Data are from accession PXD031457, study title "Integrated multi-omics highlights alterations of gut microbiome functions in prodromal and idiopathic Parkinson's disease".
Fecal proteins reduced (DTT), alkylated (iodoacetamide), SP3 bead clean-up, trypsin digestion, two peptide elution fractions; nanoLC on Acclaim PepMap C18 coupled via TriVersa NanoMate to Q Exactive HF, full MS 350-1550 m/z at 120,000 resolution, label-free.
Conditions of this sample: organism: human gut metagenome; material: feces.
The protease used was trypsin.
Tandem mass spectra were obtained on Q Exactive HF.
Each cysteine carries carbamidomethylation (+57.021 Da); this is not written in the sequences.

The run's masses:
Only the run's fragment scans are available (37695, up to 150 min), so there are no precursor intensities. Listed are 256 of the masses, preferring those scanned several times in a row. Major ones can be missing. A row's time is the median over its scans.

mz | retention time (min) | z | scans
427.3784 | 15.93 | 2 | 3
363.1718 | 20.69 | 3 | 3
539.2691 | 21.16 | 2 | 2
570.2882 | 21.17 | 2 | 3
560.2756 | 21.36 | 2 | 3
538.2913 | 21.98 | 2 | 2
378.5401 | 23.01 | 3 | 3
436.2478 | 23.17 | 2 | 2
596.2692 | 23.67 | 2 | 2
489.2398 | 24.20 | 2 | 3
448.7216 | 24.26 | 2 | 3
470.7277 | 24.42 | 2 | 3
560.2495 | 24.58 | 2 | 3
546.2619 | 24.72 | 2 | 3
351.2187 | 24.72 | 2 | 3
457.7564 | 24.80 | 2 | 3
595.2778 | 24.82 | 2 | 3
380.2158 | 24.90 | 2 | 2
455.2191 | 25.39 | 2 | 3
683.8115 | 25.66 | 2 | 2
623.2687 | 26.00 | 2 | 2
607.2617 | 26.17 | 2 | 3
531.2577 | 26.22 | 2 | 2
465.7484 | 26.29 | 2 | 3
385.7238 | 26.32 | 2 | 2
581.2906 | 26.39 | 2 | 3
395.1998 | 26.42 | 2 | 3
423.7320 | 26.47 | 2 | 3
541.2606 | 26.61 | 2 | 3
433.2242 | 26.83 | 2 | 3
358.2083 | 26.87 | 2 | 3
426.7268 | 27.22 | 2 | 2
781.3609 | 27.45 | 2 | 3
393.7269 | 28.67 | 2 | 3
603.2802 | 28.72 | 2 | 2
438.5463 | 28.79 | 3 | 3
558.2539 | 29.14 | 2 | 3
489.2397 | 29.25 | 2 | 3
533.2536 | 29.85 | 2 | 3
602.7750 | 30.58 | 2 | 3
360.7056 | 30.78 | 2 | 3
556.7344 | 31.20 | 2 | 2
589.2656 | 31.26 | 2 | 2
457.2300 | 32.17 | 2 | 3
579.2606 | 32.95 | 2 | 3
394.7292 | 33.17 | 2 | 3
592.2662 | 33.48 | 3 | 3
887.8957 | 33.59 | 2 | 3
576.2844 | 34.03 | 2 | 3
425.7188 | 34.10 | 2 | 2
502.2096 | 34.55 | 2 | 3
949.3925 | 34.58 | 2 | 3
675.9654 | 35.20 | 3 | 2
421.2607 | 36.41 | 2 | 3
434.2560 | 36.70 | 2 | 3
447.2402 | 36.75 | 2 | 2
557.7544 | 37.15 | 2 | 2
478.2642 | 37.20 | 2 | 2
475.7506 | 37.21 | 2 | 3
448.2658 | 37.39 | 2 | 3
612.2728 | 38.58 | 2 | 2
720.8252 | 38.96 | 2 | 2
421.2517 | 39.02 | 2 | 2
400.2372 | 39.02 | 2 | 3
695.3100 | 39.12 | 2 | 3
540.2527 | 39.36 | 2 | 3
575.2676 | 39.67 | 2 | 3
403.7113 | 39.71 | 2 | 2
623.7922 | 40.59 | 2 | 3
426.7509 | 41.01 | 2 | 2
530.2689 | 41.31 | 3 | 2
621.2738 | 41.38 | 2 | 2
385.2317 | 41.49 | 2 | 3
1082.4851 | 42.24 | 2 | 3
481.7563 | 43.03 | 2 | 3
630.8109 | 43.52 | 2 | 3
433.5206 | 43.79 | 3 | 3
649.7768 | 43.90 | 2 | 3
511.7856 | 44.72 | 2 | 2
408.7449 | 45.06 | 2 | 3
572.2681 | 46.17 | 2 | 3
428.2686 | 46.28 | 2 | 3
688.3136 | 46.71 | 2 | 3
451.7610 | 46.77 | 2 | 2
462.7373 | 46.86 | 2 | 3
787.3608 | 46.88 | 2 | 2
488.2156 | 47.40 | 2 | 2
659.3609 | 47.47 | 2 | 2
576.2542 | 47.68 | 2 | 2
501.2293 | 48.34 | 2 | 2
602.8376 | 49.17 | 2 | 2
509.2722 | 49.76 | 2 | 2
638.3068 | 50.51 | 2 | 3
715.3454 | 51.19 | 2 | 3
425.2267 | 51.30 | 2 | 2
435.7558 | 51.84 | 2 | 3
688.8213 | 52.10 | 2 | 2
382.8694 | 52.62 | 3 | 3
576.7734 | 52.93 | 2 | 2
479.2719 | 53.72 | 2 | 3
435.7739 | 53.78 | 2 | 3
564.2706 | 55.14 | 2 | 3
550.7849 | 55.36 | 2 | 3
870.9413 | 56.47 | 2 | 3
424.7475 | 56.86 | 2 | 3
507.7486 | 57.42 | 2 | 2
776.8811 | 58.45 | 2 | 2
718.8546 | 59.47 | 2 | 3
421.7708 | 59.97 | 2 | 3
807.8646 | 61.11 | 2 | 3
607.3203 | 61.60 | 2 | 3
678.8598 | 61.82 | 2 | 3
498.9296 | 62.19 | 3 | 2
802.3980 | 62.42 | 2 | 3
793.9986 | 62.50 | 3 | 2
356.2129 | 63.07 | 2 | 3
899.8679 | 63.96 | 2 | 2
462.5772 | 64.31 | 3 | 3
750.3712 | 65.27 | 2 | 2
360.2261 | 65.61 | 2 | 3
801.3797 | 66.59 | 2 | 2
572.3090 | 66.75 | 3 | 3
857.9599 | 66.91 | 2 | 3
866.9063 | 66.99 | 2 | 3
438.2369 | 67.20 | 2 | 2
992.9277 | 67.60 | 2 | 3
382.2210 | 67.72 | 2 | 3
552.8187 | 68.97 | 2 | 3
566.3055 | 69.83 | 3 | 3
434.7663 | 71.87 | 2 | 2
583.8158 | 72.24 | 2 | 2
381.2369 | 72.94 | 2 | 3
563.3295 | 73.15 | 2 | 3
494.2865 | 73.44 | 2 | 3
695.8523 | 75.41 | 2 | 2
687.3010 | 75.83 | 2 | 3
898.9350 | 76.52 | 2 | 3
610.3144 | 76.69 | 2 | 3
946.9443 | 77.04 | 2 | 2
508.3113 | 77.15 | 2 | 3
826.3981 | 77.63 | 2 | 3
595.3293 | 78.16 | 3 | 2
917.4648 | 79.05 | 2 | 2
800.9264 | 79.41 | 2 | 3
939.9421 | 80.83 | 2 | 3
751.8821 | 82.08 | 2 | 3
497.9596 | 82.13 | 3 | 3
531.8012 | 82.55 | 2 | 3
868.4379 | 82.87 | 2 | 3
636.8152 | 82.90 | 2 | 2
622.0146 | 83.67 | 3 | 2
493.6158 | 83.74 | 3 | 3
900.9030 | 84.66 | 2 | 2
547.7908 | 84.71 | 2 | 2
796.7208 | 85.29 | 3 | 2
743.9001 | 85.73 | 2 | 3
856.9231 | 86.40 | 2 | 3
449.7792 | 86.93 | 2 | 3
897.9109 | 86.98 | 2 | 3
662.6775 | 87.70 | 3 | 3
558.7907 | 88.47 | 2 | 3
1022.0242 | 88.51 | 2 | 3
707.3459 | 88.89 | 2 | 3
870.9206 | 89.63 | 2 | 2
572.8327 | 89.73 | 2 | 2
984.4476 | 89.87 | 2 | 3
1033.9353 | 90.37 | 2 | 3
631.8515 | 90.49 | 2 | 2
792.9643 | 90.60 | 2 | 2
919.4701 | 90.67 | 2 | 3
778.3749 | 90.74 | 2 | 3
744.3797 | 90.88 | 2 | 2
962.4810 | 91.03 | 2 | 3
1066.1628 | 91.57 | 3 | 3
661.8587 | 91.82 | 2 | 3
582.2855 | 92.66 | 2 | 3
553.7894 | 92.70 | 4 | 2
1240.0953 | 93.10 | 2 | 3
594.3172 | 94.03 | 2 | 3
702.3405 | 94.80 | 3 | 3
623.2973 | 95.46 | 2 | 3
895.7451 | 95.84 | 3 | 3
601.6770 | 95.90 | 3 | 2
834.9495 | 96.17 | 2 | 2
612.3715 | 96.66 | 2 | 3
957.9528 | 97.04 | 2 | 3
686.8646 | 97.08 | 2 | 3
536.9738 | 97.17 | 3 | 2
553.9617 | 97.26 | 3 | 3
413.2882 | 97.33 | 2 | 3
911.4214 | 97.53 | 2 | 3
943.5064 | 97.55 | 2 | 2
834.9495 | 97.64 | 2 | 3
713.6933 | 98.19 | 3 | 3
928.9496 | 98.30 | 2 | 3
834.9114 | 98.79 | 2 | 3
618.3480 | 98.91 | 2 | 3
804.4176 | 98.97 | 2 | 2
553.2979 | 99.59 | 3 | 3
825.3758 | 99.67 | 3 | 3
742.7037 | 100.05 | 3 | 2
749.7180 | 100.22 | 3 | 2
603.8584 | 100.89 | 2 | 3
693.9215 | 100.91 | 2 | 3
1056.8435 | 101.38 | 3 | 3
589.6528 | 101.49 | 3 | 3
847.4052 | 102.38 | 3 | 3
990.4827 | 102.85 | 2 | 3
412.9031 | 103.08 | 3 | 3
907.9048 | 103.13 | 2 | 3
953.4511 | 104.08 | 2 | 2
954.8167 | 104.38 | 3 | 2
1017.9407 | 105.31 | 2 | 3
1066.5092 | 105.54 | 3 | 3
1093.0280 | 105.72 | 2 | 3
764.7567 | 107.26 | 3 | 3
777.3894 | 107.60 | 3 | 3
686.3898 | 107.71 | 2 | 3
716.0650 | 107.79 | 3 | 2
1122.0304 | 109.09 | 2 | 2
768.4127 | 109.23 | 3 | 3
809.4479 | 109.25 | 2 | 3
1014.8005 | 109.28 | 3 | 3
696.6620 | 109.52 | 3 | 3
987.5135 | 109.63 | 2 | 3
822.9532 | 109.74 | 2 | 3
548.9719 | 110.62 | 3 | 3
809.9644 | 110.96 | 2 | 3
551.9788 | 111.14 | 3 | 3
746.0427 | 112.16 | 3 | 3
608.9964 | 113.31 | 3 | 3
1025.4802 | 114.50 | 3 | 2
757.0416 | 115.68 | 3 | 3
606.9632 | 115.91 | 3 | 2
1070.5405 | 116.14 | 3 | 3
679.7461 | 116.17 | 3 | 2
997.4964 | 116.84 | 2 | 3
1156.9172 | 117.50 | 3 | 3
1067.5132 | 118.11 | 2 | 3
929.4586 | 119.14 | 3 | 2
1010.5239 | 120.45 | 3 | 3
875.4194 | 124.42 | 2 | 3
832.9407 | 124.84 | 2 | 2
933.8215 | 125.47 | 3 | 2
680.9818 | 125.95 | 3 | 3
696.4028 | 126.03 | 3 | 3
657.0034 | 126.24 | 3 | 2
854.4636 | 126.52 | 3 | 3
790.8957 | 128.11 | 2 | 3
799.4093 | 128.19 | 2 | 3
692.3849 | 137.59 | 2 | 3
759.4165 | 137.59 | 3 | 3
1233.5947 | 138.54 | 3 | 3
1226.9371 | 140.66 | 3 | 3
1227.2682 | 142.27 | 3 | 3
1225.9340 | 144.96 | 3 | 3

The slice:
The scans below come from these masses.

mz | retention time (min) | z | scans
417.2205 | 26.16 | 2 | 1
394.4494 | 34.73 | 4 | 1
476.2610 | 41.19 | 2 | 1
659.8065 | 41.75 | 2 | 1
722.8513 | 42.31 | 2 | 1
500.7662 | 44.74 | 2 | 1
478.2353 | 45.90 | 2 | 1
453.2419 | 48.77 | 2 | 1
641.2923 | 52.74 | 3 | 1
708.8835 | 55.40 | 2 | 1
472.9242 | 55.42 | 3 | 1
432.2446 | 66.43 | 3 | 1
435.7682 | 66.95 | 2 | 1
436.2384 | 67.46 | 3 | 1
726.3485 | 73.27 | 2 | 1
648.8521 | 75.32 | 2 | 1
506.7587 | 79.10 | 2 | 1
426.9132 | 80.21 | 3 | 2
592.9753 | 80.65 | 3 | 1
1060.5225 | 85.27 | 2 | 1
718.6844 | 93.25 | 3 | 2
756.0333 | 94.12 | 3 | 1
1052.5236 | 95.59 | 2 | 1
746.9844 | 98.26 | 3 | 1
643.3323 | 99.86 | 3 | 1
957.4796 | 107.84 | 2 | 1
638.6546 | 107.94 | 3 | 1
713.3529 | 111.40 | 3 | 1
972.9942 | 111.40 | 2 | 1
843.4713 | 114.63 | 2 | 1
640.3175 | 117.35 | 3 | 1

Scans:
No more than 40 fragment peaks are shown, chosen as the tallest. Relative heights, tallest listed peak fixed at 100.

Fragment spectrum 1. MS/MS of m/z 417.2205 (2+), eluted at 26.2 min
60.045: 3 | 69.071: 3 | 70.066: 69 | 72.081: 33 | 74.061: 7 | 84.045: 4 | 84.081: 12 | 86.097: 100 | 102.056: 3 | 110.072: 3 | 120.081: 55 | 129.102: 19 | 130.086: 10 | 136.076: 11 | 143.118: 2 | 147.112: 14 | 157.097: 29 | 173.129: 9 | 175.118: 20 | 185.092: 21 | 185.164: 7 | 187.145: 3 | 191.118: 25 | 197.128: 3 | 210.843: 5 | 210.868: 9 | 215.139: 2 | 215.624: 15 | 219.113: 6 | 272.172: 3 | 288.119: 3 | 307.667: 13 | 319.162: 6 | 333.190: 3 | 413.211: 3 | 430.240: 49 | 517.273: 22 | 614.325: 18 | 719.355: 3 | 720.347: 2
Ranked matches: no peptide assigned

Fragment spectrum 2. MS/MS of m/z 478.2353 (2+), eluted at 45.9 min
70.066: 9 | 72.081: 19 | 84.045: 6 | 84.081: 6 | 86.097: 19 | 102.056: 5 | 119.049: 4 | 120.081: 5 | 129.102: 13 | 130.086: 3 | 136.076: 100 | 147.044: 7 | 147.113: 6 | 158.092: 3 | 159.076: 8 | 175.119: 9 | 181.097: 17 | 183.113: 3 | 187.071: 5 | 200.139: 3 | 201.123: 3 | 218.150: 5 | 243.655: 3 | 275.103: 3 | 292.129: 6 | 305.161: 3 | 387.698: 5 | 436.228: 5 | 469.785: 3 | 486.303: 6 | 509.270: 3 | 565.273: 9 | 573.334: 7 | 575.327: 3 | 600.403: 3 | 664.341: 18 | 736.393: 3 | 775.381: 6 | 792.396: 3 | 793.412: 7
Ranked matches:
1. YQVENFR (probable)
Peak assignments: {"y1": 175.119, "y3": 436.228, "y4": 565.273, "y5": 664.341, "y6": 792.396, "b2": 292.129, "y1-17": 158.092, "y2-17": 305.161, "y6-18^2": 387.698, "b2-17": 275.103, "Imm-V": 72.081, "Imm-E-18": 84.045, "Imm-E": 102.056, "Imm-F": 120.081, "Imm-Y": 136.076}

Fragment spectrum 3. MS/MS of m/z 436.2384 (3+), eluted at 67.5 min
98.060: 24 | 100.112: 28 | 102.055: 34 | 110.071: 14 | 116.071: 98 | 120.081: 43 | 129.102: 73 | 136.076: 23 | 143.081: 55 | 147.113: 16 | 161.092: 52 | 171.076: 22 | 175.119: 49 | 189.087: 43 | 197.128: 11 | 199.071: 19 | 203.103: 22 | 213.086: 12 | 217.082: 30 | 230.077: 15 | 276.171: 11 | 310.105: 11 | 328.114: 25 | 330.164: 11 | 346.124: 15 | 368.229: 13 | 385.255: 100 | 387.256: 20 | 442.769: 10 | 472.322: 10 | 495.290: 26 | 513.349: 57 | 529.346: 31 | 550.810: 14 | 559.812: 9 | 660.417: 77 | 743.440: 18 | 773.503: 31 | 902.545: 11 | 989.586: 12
Ranked matches:
1. TSYDALTGLPLR (possible)
Peak assignments: {"y1": 175.119, "y3": 385.255, "y10^2": 559.812, "b2": 189.087, "y3-17": 368.229, "y10-18^2": 550.810, "b2-18": 171.076, "a2": 161.092, "Imm-Y": 136.076}

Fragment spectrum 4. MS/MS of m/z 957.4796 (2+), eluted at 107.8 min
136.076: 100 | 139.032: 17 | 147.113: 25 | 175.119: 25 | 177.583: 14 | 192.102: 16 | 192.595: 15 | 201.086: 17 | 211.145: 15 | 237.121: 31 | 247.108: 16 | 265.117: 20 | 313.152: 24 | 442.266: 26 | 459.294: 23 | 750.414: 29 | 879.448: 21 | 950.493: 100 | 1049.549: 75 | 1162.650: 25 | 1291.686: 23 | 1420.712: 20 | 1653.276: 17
Ranked matches:
1. YTGTAEEIVAEYQQALK (confident)
Peak assignments: {"y1": 147.113, "y4": 459.294, "y6": 750.414, "y7": 879.448, "y8": 950.493, "y9": 1049.549, "y10": 1162.650, "y11": 1291.686, "y12": 1420.712, "b2": 265.117, "y4-17": 442.266, "b2-18": 247.108, "a2": 237.121, "int AE": 201.086, "Imm-Y": 136.076}

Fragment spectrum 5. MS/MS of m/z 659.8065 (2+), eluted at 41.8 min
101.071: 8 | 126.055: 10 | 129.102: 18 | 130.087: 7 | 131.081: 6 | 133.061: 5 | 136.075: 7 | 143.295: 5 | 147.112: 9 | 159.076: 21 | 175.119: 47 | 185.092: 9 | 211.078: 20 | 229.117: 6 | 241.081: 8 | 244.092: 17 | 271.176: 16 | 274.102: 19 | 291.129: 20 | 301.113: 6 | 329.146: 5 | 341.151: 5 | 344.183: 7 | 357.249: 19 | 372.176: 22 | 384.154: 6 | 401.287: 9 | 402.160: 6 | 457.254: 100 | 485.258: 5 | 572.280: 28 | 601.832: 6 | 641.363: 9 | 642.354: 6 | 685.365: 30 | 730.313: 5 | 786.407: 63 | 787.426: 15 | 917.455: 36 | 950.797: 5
Ranked matches:
1. TGDQMTLDGPQR (confident)
Peak assignments: {"y1": 175.119, "y4": 457.254, "y5": 572.280, "y6": 685.365, "y7": 786.407, "y8": 917.455, "b2": 159.076, "b3": 274.102, "b4": 402.160, "b4-18": 384.154, "b7-17": 730.313, "a2": 131.081, "int LD": 229.117, "int DQ": 244.092, "int GDQ": 301.113, "Imm-Q": 101.071}

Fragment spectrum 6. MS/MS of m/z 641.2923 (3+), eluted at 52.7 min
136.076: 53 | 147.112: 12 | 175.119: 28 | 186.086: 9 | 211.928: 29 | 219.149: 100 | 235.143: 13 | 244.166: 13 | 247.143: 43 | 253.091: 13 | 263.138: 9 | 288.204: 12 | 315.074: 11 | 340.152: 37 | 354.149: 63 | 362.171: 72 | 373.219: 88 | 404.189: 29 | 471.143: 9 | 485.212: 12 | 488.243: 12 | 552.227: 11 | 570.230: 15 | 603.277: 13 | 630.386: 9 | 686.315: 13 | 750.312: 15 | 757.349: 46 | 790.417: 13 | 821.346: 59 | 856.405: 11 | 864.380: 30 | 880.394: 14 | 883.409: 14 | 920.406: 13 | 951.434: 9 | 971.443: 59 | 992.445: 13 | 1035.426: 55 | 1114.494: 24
Ranked matches:
1. HDVMSHVYAYGQQCPK at M+2 (confident)
Peak assignments: {"y1": 147.112, "y2": 244.166, "y3": 404.189, "y7": 880.394, "y8": 951.434, "y9": 1114.494, "b2": 253.091, "b5": 570.230, "b6^2": 354.149, "b8^2": 485.212, "b5-18": 552.227, "b13-17^2": 750.312, "Imm-Y": 136.076}

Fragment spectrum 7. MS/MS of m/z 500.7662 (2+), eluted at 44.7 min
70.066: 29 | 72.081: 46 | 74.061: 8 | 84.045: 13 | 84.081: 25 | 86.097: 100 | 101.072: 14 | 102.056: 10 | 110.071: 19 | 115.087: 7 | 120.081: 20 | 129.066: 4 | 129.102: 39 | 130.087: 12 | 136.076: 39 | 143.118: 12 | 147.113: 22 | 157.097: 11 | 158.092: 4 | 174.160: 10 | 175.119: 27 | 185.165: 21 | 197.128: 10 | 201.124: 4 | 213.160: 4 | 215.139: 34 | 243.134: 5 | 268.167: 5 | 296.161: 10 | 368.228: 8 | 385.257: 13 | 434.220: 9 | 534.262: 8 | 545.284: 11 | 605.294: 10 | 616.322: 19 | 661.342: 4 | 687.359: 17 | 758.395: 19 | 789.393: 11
Ranked matches:
1. ELAAACPLR (confident)
Peak assignments: {"y1": 175.119, "y3": 385.257, "y4": 545.284, "y5": 616.322, "y6": 687.359, "y7": 758.395, "b2": 243.134, "y1-17": 158.092, "y3-17": 368.228, "b3-18": 296.161, "a1": 102.056, "a2": 215.139, "Imm-P": 70.066, "Imm-E-18": 84.045, "Imm-L/I": 86.097}

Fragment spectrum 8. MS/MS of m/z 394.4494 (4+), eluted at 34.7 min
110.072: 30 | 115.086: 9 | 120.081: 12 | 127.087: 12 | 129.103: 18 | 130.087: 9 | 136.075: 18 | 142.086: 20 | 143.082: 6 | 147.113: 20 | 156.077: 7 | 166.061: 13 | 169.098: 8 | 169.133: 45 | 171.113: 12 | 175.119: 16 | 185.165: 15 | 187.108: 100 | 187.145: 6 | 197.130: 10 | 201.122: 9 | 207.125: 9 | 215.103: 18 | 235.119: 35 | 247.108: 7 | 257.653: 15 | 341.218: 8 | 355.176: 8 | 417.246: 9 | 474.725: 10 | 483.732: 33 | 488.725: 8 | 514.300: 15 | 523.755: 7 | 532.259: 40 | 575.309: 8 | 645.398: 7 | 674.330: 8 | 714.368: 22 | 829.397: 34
Ranked matches:
1. DVTPVPHN(+0.98)GCRPPK (confident)
Peak assignments: {"y1": 147.113, "y3": 341.218, "y3^2": 171.113, "y6": 714.368, "y7": 829.397, "y8^2": 483.732, "y9^2": 532.259, "y9^3": 355.176, "b2": 215.103, "y1-18": 129.103, "y1-17": 130.087, "a2": 187.108, "int PV-28": 169.133, "int PV": 197.130, "int VT": 201.122, "int PH-28": 207.125, "int PH": 235.119, "Imm-H": 110.072}

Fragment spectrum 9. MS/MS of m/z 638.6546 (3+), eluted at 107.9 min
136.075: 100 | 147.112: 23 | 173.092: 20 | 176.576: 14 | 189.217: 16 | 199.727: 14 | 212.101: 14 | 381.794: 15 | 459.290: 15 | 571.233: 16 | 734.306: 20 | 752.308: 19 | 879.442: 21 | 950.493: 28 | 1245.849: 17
Same neutral mass as scan 4, at another charge and at about the same time. Recurring here: that scan's y1, y4 and y8.
Ranked matches:
1. YTGTAEEIVAEYQQALK (probable)
Peak assignments: {"y1": 147.112, "y4": 459.290, "y8": 950.493, "b7": 752.308, "b7-18": 734.306, "int TA": 173.092, "Imm-Y": 136.075}

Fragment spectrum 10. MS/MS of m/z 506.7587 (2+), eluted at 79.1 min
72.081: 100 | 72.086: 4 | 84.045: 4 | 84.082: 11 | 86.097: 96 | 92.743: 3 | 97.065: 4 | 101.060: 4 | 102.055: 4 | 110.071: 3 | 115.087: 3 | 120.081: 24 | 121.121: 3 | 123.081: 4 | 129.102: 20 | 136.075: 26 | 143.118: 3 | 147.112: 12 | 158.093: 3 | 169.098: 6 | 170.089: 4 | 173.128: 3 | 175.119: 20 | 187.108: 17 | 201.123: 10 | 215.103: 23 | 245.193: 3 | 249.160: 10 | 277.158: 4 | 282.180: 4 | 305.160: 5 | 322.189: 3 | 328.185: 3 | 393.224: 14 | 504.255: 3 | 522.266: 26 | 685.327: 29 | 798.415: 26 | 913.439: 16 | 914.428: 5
Ranked matches:
1. VDLYEAFR (confident)
Peak assignments: {"y1": 175.119, "y2": 322.189, "y3": 393.224, "y4": 522.266, "y5": 685.327, "y6": 798.415, "y7": 913.439, "b2": 215.103, "b3": 328.185, "y1-17": 158.093, "y2-17": 305.160, "y4-18": 504.255, "a2": 187.108, "Imm-V": 72.081, "Imm-E-18": 84.045, "Imm-L/I": 86.097, "Imm-E": 102.055, "Imm-F": 120.081, "Imm-Y": 136.075}

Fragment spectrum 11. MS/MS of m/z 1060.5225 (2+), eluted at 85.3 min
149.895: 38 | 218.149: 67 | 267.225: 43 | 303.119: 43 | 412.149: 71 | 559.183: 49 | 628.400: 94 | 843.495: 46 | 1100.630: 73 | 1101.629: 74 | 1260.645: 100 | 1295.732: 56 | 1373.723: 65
Ranked matches:
1. EANDM(+15.99)GIICGVTTNPSLIAK (probable)
Peak assignments: {"y2": 218.149, "y6": 628.400, "y8": 843.495, "y11": 1100.630, "y12": 1260.645, "y13": 1373.723, "b4-18": 412.149, "b5-18": 559.183, "y11 13C": 1101.629}

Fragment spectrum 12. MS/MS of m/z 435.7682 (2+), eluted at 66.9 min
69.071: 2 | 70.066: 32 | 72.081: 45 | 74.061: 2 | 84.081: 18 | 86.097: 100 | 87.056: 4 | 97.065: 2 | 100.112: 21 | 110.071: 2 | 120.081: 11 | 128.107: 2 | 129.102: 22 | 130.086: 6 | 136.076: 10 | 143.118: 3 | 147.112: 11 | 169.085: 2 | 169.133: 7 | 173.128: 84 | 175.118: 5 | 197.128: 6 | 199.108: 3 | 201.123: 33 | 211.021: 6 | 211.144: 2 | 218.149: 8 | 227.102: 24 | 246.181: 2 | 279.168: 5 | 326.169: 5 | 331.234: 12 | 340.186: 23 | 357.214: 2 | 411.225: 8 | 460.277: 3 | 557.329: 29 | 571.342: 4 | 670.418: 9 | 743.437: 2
Ranked matches:
1. SIIPEIAK (probable)
Peak assignments: {"y1": 147.112, "y2": 218.149, "y3": 331.234, "y4": 460.277, "y5": 557.329, "y5^2": 279.168, "y6": 670.418, "b2": 201.123, "y1-18": 129.102, "y1-17": 130.086, "a2": 173.128, "int PE-28": 199.108, "int IP": 211.144, "int PE": 227.102, "int IPE": 340.186, "int PEIA": 411.225, "Imm-P": 70.066, "Imm-K-17": 84.081, "Imm-L/I": 86.097}

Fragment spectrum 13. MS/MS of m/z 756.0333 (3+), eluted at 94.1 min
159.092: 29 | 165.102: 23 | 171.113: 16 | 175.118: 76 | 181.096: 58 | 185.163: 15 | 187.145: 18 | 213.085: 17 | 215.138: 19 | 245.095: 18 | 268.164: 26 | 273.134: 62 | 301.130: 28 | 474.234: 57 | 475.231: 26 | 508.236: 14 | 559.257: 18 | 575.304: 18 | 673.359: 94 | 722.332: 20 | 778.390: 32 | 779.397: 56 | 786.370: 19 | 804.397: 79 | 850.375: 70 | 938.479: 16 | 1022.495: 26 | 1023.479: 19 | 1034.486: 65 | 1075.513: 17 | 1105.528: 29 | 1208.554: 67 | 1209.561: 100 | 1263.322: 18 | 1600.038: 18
Ranked matches:
1. M(+15.99)PSAVGYQPTLASE(+14.02)MGALQER (likely)
2. MP(+15.99)SAVGYQPTLASE(+14.02)MGALQER (unlikely)
These differ only in where the modification sits.
Peak assignments, taking the likeliest candidate: {"y1": 175.118, "y6": 673.359, "y7": 804.397, "y8^2": 474.234, "y9": 1034.486, "y10": 1105.528, "b2": 245.095, "b6": 559.257, "b8": 850.375, "b2-64": 181.096, "int AV": 171.113, "int TL-28": 187.145, "int TL": 215.138}

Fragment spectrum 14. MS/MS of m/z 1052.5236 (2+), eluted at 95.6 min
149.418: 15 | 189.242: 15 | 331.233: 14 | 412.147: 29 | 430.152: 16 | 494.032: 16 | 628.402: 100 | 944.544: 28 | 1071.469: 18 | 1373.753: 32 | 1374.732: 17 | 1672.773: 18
Ranked matches:
1. EANDMGIICGVTTNPSLIAK (probable)
Peak assignments: {"y3": 331.233, "y6": 628.402, "y9": 944.544, "y13": 1373.753, "b4": 430.152, "b4-18": 412.147}

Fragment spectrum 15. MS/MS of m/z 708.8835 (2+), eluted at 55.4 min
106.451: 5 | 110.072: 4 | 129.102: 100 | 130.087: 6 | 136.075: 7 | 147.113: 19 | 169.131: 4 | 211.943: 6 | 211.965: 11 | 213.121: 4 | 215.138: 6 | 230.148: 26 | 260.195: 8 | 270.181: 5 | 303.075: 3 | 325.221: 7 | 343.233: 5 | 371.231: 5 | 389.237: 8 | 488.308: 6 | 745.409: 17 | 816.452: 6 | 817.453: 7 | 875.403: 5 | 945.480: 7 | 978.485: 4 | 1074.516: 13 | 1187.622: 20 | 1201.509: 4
Ranked matches:
1. KTLEEAGAEVELK (confident)
Peak assignments: {"y1": 147.113, "y2": 260.195, "y3": 389.237, "y4": 488.308, "y7": 745.409, "y8": 816.452, "y9": 945.480, "y10": 1074.516, "y11": 1187.622, "b2": 230.148, "b3": 343.233, "y1-18": 129.102, "y1-17": 130.087, "y3-18": 371.231, "b2-17": 213.121, "b3-18": 325.221, "int TL": 215.138, "y8 13C": 817.453}

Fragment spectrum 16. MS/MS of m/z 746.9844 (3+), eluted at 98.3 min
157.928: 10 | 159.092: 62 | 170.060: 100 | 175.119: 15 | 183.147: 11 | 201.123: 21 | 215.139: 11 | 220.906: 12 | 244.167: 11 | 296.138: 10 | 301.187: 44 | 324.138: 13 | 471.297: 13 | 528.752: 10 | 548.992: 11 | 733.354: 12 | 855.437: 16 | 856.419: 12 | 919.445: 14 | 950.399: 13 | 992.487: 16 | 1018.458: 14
Ranked matches:
1. WPGGCFADEYHWM(+15.99)DGIGPK (probable)
Peak assignments: {"y2": 244.167, "y3": 301.187, "y5": 471.297, "y7": 733.354, "y8": 919.445, "y9^2": 528.752, "y8-64": 855.437, "Imm-W": 159.092}

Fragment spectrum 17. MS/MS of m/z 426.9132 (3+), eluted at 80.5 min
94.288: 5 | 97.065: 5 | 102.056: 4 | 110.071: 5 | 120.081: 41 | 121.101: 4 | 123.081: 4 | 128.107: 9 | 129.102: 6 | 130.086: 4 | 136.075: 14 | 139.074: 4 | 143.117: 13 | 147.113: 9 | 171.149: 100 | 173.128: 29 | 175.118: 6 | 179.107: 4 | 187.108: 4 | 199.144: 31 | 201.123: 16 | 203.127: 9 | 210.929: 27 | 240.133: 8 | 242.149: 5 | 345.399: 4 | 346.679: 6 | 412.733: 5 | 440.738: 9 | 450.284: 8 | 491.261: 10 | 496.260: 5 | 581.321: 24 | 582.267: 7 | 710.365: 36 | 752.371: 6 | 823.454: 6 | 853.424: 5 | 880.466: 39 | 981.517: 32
Ranked matches:
1. VVVTGIEMFRK (confident)
Peak assignments: {"y1": 147.113, "y3": 450.284, "y4": 581.321, "y5": 710.365, "y6": 823.454, "y7": 880.466, "y7^2": 440.738, "y8": 981.517, "y8^2": 491.261, "b2": 199.144, "y1-18": 129.102, "y1-17": 130.086, "y5-18^2": 346.679, "a2": 171.149, "int VT-28": 173.128, "int VT": 201.123, "Imm-E": 102.056, "Imm-F": 120.081}

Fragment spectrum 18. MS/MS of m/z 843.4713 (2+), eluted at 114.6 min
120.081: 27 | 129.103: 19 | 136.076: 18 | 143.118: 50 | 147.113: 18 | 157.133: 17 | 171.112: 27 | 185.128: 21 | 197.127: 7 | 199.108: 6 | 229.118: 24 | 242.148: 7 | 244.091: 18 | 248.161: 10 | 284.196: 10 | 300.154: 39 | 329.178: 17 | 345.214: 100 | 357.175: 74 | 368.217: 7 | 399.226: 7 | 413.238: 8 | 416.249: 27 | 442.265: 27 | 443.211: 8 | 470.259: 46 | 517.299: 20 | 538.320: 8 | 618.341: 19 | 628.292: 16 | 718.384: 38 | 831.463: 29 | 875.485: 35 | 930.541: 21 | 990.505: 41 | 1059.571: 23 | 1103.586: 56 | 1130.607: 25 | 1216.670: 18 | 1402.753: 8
Ranked matches:
1. GIIDAILDGSITTAPTK (confident)
Peak assignments: {"y1": 147.113, "y2": 248.161, "y3": 345.214, "y4": 416.249, "y5": 517.299, "y6": 618.341, "y9": 875.485, "y10": 990.505, "y11": 1103.586, "y12": 1216.670, "y14": 1402.753, "b2": 171.112, "b3": 284.196, "b4": 399.226, "b5": 470.259, "y1-18": 129.103, "a2": 143.118, "a5": 442.265, "int AI-28": 157.133, "int AI": 185.128, "int PT": 199.108, "int ID": 229.118, "int IDA": 300.154, "int IIDA": 413.238}

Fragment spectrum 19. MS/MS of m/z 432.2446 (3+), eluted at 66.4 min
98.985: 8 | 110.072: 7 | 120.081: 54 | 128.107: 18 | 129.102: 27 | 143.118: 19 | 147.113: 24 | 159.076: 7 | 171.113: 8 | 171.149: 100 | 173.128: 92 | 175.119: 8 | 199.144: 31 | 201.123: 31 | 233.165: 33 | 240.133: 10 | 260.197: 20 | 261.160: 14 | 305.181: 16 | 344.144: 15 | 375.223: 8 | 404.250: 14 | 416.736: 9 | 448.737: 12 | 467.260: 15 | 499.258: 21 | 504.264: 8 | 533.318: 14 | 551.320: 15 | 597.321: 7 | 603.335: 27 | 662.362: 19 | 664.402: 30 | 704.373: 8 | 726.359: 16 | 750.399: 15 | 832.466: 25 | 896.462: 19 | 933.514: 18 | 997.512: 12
Compared with scan 17, this peptide measures about 15.99 Da heavier. Shared peaks include scan 17's b2 and y1. Moved by the same mass, divided by the ion's charge: that scan's y4 to 597.321, y5 to 726.359, y7 to 896.462, y7^2 to 448.737, y8 to 997.512.
Ranked matches:
1. VVVTGIEM(+15.99)FRK (confident)
Peak assignments: {"y1": 147.113, "y4": 597.321, "y5": 726.359, "y7": 896.462, "y7^2": 448.737, "y8": 997.512, "y8^2": 499.258, "b2": 199.144, "y1-18": 129.102, "y4-64": 533.318, "y5-64": 662.362, "y7-64": 832.466, "y7-64^2": 416.736, "y8-64": 933.514, "y8-64^2": 467.260, "a2": 171.149, "Imm-F": 120.081}

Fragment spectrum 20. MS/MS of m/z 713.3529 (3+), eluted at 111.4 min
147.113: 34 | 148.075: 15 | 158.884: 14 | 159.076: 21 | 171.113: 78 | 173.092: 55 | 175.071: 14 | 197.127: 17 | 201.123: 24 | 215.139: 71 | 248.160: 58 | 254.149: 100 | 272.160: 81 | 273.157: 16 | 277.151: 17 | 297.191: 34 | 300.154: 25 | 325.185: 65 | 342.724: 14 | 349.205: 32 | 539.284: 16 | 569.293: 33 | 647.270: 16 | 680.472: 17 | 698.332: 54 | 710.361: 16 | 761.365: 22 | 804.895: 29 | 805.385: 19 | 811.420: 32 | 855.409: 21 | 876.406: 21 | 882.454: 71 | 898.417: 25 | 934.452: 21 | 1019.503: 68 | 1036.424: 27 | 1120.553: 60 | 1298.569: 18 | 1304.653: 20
Ranked matches:
1. GLTASTGMDALTHAIEGYTTK (confident)
Peak assignments: {"y1": 147.113, "y2": 248.160, "y3": 349.205, "y5": 569.293, "y6": 698.332, "y7": 811.420, "y8": 882.454, "y9": 1019.503, "y10": 1120.553, "y13^2": 710.361, "y17^2": 898.417, "b2": 171.113, "b3": 272.160, "b3-18": 254.149, "b4-18": 325.185, "b17-18^2": 804.895, "int AS": 159.076, "int TA": 173.092, "int LT-18": 197.127, "int LT": 215.139, "int DAL": 300.154}

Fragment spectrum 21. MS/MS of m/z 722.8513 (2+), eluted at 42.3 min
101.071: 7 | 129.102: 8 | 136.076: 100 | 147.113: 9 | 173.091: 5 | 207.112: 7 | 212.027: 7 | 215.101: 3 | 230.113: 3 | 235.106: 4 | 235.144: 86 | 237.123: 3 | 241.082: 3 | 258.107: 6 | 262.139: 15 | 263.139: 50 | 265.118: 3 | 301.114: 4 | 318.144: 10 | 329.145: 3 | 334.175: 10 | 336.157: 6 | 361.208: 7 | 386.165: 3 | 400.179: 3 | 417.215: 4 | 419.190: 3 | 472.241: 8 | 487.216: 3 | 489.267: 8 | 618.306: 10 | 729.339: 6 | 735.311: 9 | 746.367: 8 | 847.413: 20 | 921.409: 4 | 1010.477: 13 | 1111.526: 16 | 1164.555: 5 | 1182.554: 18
Ranked matches:
1. VYATYTQEQVDK (confident)
Peak assignments: {"y1": 147.113, "y2": 262.139, "y3": 361.208, "y4": 489.267, "y5": 618.306, "y6": 746.367, "y7": 847.413, "y8": 1010.477, "y9": 1111.526, "y10": 1182.554, "b2": 263.139, "b3": 334.175, "y1-18": 129.102, "y4-17": 472.241, "y6-17": 729.339, "y10-18": 1164.555, "b4-18": 417.215, "a2": 235.144, "int AT": 173.091, "int YA-28": 207.112, "int VD": 215.101, "int TQ": 230.113, "int YA": 235.106, "int TY-28": 237.123, "int QE": 258.107, "int TY": 265.118, "int YAT-18": 318.144, "int YAT": 336.157, "int QEQ": 386.165, "int TQEQ": 487.216, "Imm-Q": 101.071, "Imm-Y": 136.076}

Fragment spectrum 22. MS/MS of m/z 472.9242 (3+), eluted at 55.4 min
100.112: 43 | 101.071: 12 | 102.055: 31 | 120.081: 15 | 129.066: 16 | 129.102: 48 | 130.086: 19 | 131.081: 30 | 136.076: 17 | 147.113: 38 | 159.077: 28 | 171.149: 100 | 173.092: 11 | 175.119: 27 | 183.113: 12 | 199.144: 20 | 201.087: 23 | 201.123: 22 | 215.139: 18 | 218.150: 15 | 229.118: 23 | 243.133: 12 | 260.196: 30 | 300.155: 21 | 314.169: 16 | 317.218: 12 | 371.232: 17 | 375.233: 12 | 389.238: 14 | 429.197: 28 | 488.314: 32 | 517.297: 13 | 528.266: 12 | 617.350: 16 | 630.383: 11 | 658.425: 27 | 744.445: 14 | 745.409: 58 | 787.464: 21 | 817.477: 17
The same neutral mass as scan 15, at another charge and at about the same time. Recurring here: that scan's y1, y2, y3 and y7.
Ranked matches:
1. KTLEEAGAEVELK (confident)
Peak assignments: {"y1": 147.113, "y2": 260.196, "y3": 389.238, "y5": 617.350, "y7": 745.409, "y1-18": 129.102, "y1-17": 130.086, "y3-18": 371.232, "int AEV": 300.155, "int AEVE": 429.197, "Imm-E": 102.055}

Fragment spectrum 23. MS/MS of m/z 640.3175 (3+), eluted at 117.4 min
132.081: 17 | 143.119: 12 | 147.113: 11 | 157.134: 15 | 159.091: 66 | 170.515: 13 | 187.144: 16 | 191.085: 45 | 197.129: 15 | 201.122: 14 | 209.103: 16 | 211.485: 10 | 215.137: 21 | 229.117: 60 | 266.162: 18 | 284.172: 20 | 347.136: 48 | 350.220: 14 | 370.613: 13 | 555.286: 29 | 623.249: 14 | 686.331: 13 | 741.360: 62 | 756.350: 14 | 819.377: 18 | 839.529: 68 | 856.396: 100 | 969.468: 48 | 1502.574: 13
Ranked matches:
1. M(+15.99)AQFELTLLDWAEAHK (confident)
Peak assignments: {"y1": 147.113, "y2": 284.172, "y5": 555.286, "y6": 741.360, "y7": 856.396, "y8": 969.468, "b3": 347.136, "b5": 623.249, "y2-18": 266.162, "b7-18": 819.377, "a2": 191.085, "int LT-28": 187.144, "int LT-18": 197.129, "int LD-28": 201.122, "int AH": 209.103, "int LT": 215.137, "int LD": 229.117, "Imm-W": 159.091}

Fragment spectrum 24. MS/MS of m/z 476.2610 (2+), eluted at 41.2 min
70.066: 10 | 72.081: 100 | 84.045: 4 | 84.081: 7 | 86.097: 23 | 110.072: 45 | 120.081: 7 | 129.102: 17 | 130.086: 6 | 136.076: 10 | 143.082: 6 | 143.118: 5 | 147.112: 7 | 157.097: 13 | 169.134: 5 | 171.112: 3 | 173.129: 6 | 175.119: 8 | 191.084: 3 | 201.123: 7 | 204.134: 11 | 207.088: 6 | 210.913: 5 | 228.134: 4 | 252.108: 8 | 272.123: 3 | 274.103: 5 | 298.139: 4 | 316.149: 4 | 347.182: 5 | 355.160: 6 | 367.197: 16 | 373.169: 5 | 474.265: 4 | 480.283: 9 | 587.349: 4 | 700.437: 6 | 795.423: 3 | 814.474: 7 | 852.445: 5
Ranked matches: no peptide assigned

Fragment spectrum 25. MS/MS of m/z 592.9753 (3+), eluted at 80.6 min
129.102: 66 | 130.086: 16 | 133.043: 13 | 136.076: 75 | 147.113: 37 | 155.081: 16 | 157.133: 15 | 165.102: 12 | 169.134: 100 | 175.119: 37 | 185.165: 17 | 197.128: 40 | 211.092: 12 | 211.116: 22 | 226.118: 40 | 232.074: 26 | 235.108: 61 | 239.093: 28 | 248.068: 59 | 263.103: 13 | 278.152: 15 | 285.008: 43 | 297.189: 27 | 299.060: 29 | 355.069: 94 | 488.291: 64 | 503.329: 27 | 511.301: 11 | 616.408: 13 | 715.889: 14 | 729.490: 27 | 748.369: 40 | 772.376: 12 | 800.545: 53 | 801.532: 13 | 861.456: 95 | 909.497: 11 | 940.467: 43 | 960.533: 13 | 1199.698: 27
Ranked matches:
1. SCVACGNDIALIKLSR (confident)
Peak assignments: {"y1": 175.119, "y4": 503.329, "y5": 616.408, "y6": 729.490, "y7": 800.545, "y11": 1199.698, "y13^2": 715.889, "b2": 248.068, "Imm-C(cam)": 133.043}

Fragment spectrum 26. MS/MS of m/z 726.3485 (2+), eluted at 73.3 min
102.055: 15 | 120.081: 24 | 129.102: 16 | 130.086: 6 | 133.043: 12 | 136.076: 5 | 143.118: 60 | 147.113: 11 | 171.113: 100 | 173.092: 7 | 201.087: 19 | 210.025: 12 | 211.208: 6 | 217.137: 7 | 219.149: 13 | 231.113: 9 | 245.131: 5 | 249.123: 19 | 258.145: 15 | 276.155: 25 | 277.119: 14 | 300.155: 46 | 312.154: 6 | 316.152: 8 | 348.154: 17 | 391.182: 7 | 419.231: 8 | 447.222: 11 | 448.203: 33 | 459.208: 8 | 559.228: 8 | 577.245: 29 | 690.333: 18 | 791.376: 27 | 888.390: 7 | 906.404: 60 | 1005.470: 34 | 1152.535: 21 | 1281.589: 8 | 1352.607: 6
Ranked matches:
1. VAEFVDTLEGDEK (confident)
Peak assignments: {"y1": 147.113, "y2": 276.155, "y3": 391.182, "y4": 448.203, "y5": 577.245, "y6": 690.333, "y7": 791.376, "y8": 906.404, "y9": 1005.470, "y10": 1152.535, "y11": 1281.589, "y12": 1352.607, "b2": 171.113, "b3": 300.155, "b4": 447.222, "y1-18": 129.102, "y1-17": 130.086, "y2-18": 258.145, "y8-18": 888.390, "a2": 143.118, "a4": 419.231, "int AE-28": 173.092, "int AE": 201.087, "int EF-28": 249.123, "int EF": 277.119, "int VDT": 316.152, "int AEF": 348.154, "int DTLE": 459.208, "Imm-E": 102.055, "Imm-F": 120.081}

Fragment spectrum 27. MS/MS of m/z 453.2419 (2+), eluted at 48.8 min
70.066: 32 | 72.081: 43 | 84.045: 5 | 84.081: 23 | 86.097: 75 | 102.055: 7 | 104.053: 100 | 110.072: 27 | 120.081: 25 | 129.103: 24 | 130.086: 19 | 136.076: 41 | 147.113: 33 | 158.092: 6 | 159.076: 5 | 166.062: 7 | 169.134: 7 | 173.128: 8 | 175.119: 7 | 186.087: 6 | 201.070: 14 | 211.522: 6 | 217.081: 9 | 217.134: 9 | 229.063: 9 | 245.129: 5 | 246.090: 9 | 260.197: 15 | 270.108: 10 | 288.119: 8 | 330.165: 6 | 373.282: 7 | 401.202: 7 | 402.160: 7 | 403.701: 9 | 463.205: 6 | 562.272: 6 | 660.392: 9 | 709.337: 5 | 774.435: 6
Ranked matches:
1. MNASEIIK (confident)
Peak assignments: {"y1": 147.113, "y2": 260.197, "y3": 373.282, "y6": 660.392, "y7": 774.435, "b2": 246.090, "y1-18": 129.103, "y1-17": 130.086, "b2-17": 229.063, "int NA-28": 158.092, "int AS": 159.076, "int NA": 186.087, "int SE": 217.081, "int ASE-18": 270.108, "int ASE": 288.119, "int SEI": 330.165, "int ASEI": 401.202, "int NASE": 402.160, "Imm-E-18": 84.045, "Imm-K-17": 84.081, "Imm-L/I": 86.097, "Imm-E": 102.055, "Imm-M": 104.053}

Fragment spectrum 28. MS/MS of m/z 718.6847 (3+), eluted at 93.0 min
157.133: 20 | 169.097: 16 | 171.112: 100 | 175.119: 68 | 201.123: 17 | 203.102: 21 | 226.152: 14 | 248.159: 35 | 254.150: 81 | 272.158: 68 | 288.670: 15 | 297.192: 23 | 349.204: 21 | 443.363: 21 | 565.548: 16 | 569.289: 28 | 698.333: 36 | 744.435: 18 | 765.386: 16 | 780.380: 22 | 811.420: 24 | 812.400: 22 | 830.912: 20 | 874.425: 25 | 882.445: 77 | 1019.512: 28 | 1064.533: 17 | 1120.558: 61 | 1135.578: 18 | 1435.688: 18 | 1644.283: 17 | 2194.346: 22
Compared with scan 20, the neutral mass is about 16.00 Da heavier. Shared peaks include that scan's y2, y3, y5, y6, y7, y8, y9 and y10.
Ranked matches:
1. GLTASTGM(+15.99)DALTHAIEGYTTK (confident)
Peak assignments: {"y2": 248.159, "y3": 349.204, "y5": 569.289, "y6": 698.333, "y7": 811.420, "y8": 882.445, "y9": 1019.512, "y10": 1120.558, "y15^2": 812.400, "b2": 171.112, "b3": 272.158, "y15-64^2": 780.380, "b3-18": 254.150, "int TT": 203.102}

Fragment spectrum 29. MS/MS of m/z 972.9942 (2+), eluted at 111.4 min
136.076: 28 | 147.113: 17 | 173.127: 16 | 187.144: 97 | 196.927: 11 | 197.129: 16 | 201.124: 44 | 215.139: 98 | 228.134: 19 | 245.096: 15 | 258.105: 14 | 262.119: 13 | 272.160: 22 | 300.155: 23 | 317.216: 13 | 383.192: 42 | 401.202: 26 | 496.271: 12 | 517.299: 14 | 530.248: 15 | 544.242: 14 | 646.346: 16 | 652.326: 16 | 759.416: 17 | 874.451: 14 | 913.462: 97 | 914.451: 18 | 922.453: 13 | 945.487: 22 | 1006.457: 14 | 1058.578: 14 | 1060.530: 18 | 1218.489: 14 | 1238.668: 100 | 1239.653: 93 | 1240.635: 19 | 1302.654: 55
Ranked matches:
1. TLADLEPM(+15.99)LADLEAEGLK (confident)
Peak assignments: {"y1": 147.113, "y3": 317.216, "y5": 517.299, "y6": 646.346, "y7": 759.416, "y8": 874.451, "y9": 945.487, "y10": 1058.578, "y12": 1302.654, "b2": 215.139, "b4": 401.202, "y12-64": 1238.668, "y17-18^2": 913.462, "b2-18": 197.129, "b4-18": 383.192, "b5-18": 496.271, "a2": 187.144, "int PM(+15.99)": 245.096, "int LAD": 300.155, "int PM(+15.99)LAD": 544.242}

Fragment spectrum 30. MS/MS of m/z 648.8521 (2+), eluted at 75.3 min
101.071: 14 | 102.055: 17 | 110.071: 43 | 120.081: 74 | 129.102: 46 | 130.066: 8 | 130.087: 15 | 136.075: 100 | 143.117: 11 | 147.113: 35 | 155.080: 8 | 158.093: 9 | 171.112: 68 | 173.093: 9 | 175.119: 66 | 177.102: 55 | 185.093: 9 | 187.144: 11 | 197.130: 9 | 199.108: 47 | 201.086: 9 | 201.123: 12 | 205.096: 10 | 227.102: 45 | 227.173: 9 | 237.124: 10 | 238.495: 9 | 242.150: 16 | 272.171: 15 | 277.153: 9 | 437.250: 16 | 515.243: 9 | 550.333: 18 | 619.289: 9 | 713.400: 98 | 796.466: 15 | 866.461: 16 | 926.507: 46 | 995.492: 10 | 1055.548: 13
Ranked matches:
1. LGAENVYIVYR (confident)
Peak assignments: {"y1": 175.119, "y3": 437.250, "y4": 550.333, "y5": 713.400, "y7": 926.507, "y8": 1055.548, "b2": 171.112, "b3": 242.150, "y1-17": 158.093, "a2": 143.117, "int AE-28": 173.093, "int AE": 201.086, "int YI": 277.153, "Imm-E": 102.055, "Imm-Y": 136.075}

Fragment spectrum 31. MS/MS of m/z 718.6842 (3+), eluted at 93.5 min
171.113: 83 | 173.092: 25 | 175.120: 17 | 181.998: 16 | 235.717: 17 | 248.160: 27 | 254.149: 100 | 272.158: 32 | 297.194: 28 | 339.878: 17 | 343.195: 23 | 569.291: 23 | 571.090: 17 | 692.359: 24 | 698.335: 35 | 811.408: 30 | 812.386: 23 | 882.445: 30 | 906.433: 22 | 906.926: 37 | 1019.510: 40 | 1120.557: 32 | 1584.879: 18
The same precursor as scan 28. The peaks in common include that scan's y2, y5, y6, y7, y8, y9, y10 and y15^2.
Ranked matches:
1. GLTASTGM(+15.99)DALTHAIEGYTTK (confident)
Peak assignments: {"y2": 248.160, "y5": 569.291, "y6": 698.335, "y7": 811.408, "y8": 882.445, "y9": 1019.510, "y10": 1120.557, "y15^2": 812.386, "y17^2": 906.433, "b2": 171.113, "b3": 272.158, "b4": 343.195, "b3-18": 254.149, "int TA": 173.092, "y17^2 13C": 906.926}

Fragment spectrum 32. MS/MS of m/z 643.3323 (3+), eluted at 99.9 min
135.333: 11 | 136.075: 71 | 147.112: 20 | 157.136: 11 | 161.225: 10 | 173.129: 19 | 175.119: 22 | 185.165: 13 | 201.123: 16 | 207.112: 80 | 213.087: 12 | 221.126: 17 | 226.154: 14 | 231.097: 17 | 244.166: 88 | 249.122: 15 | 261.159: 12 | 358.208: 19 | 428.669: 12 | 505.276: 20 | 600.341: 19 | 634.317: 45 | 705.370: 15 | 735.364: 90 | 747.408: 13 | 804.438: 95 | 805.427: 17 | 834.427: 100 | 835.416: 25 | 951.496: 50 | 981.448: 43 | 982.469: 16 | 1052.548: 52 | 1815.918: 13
Ranked matches:
1. YKGQEVEFIVTEFNPK (confident)
Peak assignments: {"y1": 147.112, "y2": 244.166, "y3": 358.208, "y4": 505.276, "y5": 634.317, "y6": 735.364, "y7": 834.427, "b8": 981.448, "y2-18": 226.154, "int VT-28": 173.129, "int VT": 201.123, "int TE-18": 213.087, "int TE": 231.097, "int FI": 261.159, "Imm-Y": 136.075}

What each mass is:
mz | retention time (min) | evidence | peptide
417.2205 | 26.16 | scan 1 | not assigned
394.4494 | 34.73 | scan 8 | DVTPVPHN(+0.98)GCRPPK
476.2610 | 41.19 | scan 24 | not assigned
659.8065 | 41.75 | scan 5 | TGDQMTLDGPQR
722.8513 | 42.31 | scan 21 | VYATYTQEQVDK
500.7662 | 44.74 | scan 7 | ELAAACPLR
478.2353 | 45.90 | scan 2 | YQVENFR
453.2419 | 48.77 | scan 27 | MNASEIIK
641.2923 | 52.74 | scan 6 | HDVMSHVYAYGQQCPK at M+2
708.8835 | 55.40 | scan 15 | KTLEEAGAEVELK
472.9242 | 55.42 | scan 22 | KTLEEAGAEVELK
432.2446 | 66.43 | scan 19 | VVVTGIEM(+15.99)FRK
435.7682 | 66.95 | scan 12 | SIIPEIAK
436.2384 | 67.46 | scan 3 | TSYDALTGLPLR (uncertain)
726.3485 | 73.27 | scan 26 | VAEFVDTLEGDEK
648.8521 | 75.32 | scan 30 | LGAENVYIVYR
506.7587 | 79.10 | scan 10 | VDLYEAFR
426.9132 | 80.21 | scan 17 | VVVTGIEMFRK
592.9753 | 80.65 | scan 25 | SCVACGNDIALIKLSR
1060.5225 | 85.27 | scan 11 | EANDM(+15.99)GIICGVTTNPSLIAK
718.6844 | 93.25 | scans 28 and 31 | GLTASTGM(+15.99)DALTHAIEGYTTK
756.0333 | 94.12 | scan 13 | M(+15.99)PSAVGYQPTLASE(+14.02)MGALQER (site uncertain)
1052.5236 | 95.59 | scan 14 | EANDMGIICGVTTNPSLIAK
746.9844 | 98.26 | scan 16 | WPGGCFADEYHWM(+15.99)DGIGPK
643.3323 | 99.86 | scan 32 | YKGQEVEFIVTEFNPK
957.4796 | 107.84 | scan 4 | YTGTAEEIVAEYQQALK
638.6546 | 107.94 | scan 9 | YTGTAEEIVAEYQQALK
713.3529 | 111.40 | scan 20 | GLTASTGMDALTHAIEGYTTK
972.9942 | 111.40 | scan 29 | TLADLEPM(+15.99)LADLEAEGLK
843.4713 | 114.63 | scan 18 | GIIDAILDGSITTAPTK
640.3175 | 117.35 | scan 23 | M(+15.99)AQFELTLLDWAEAHK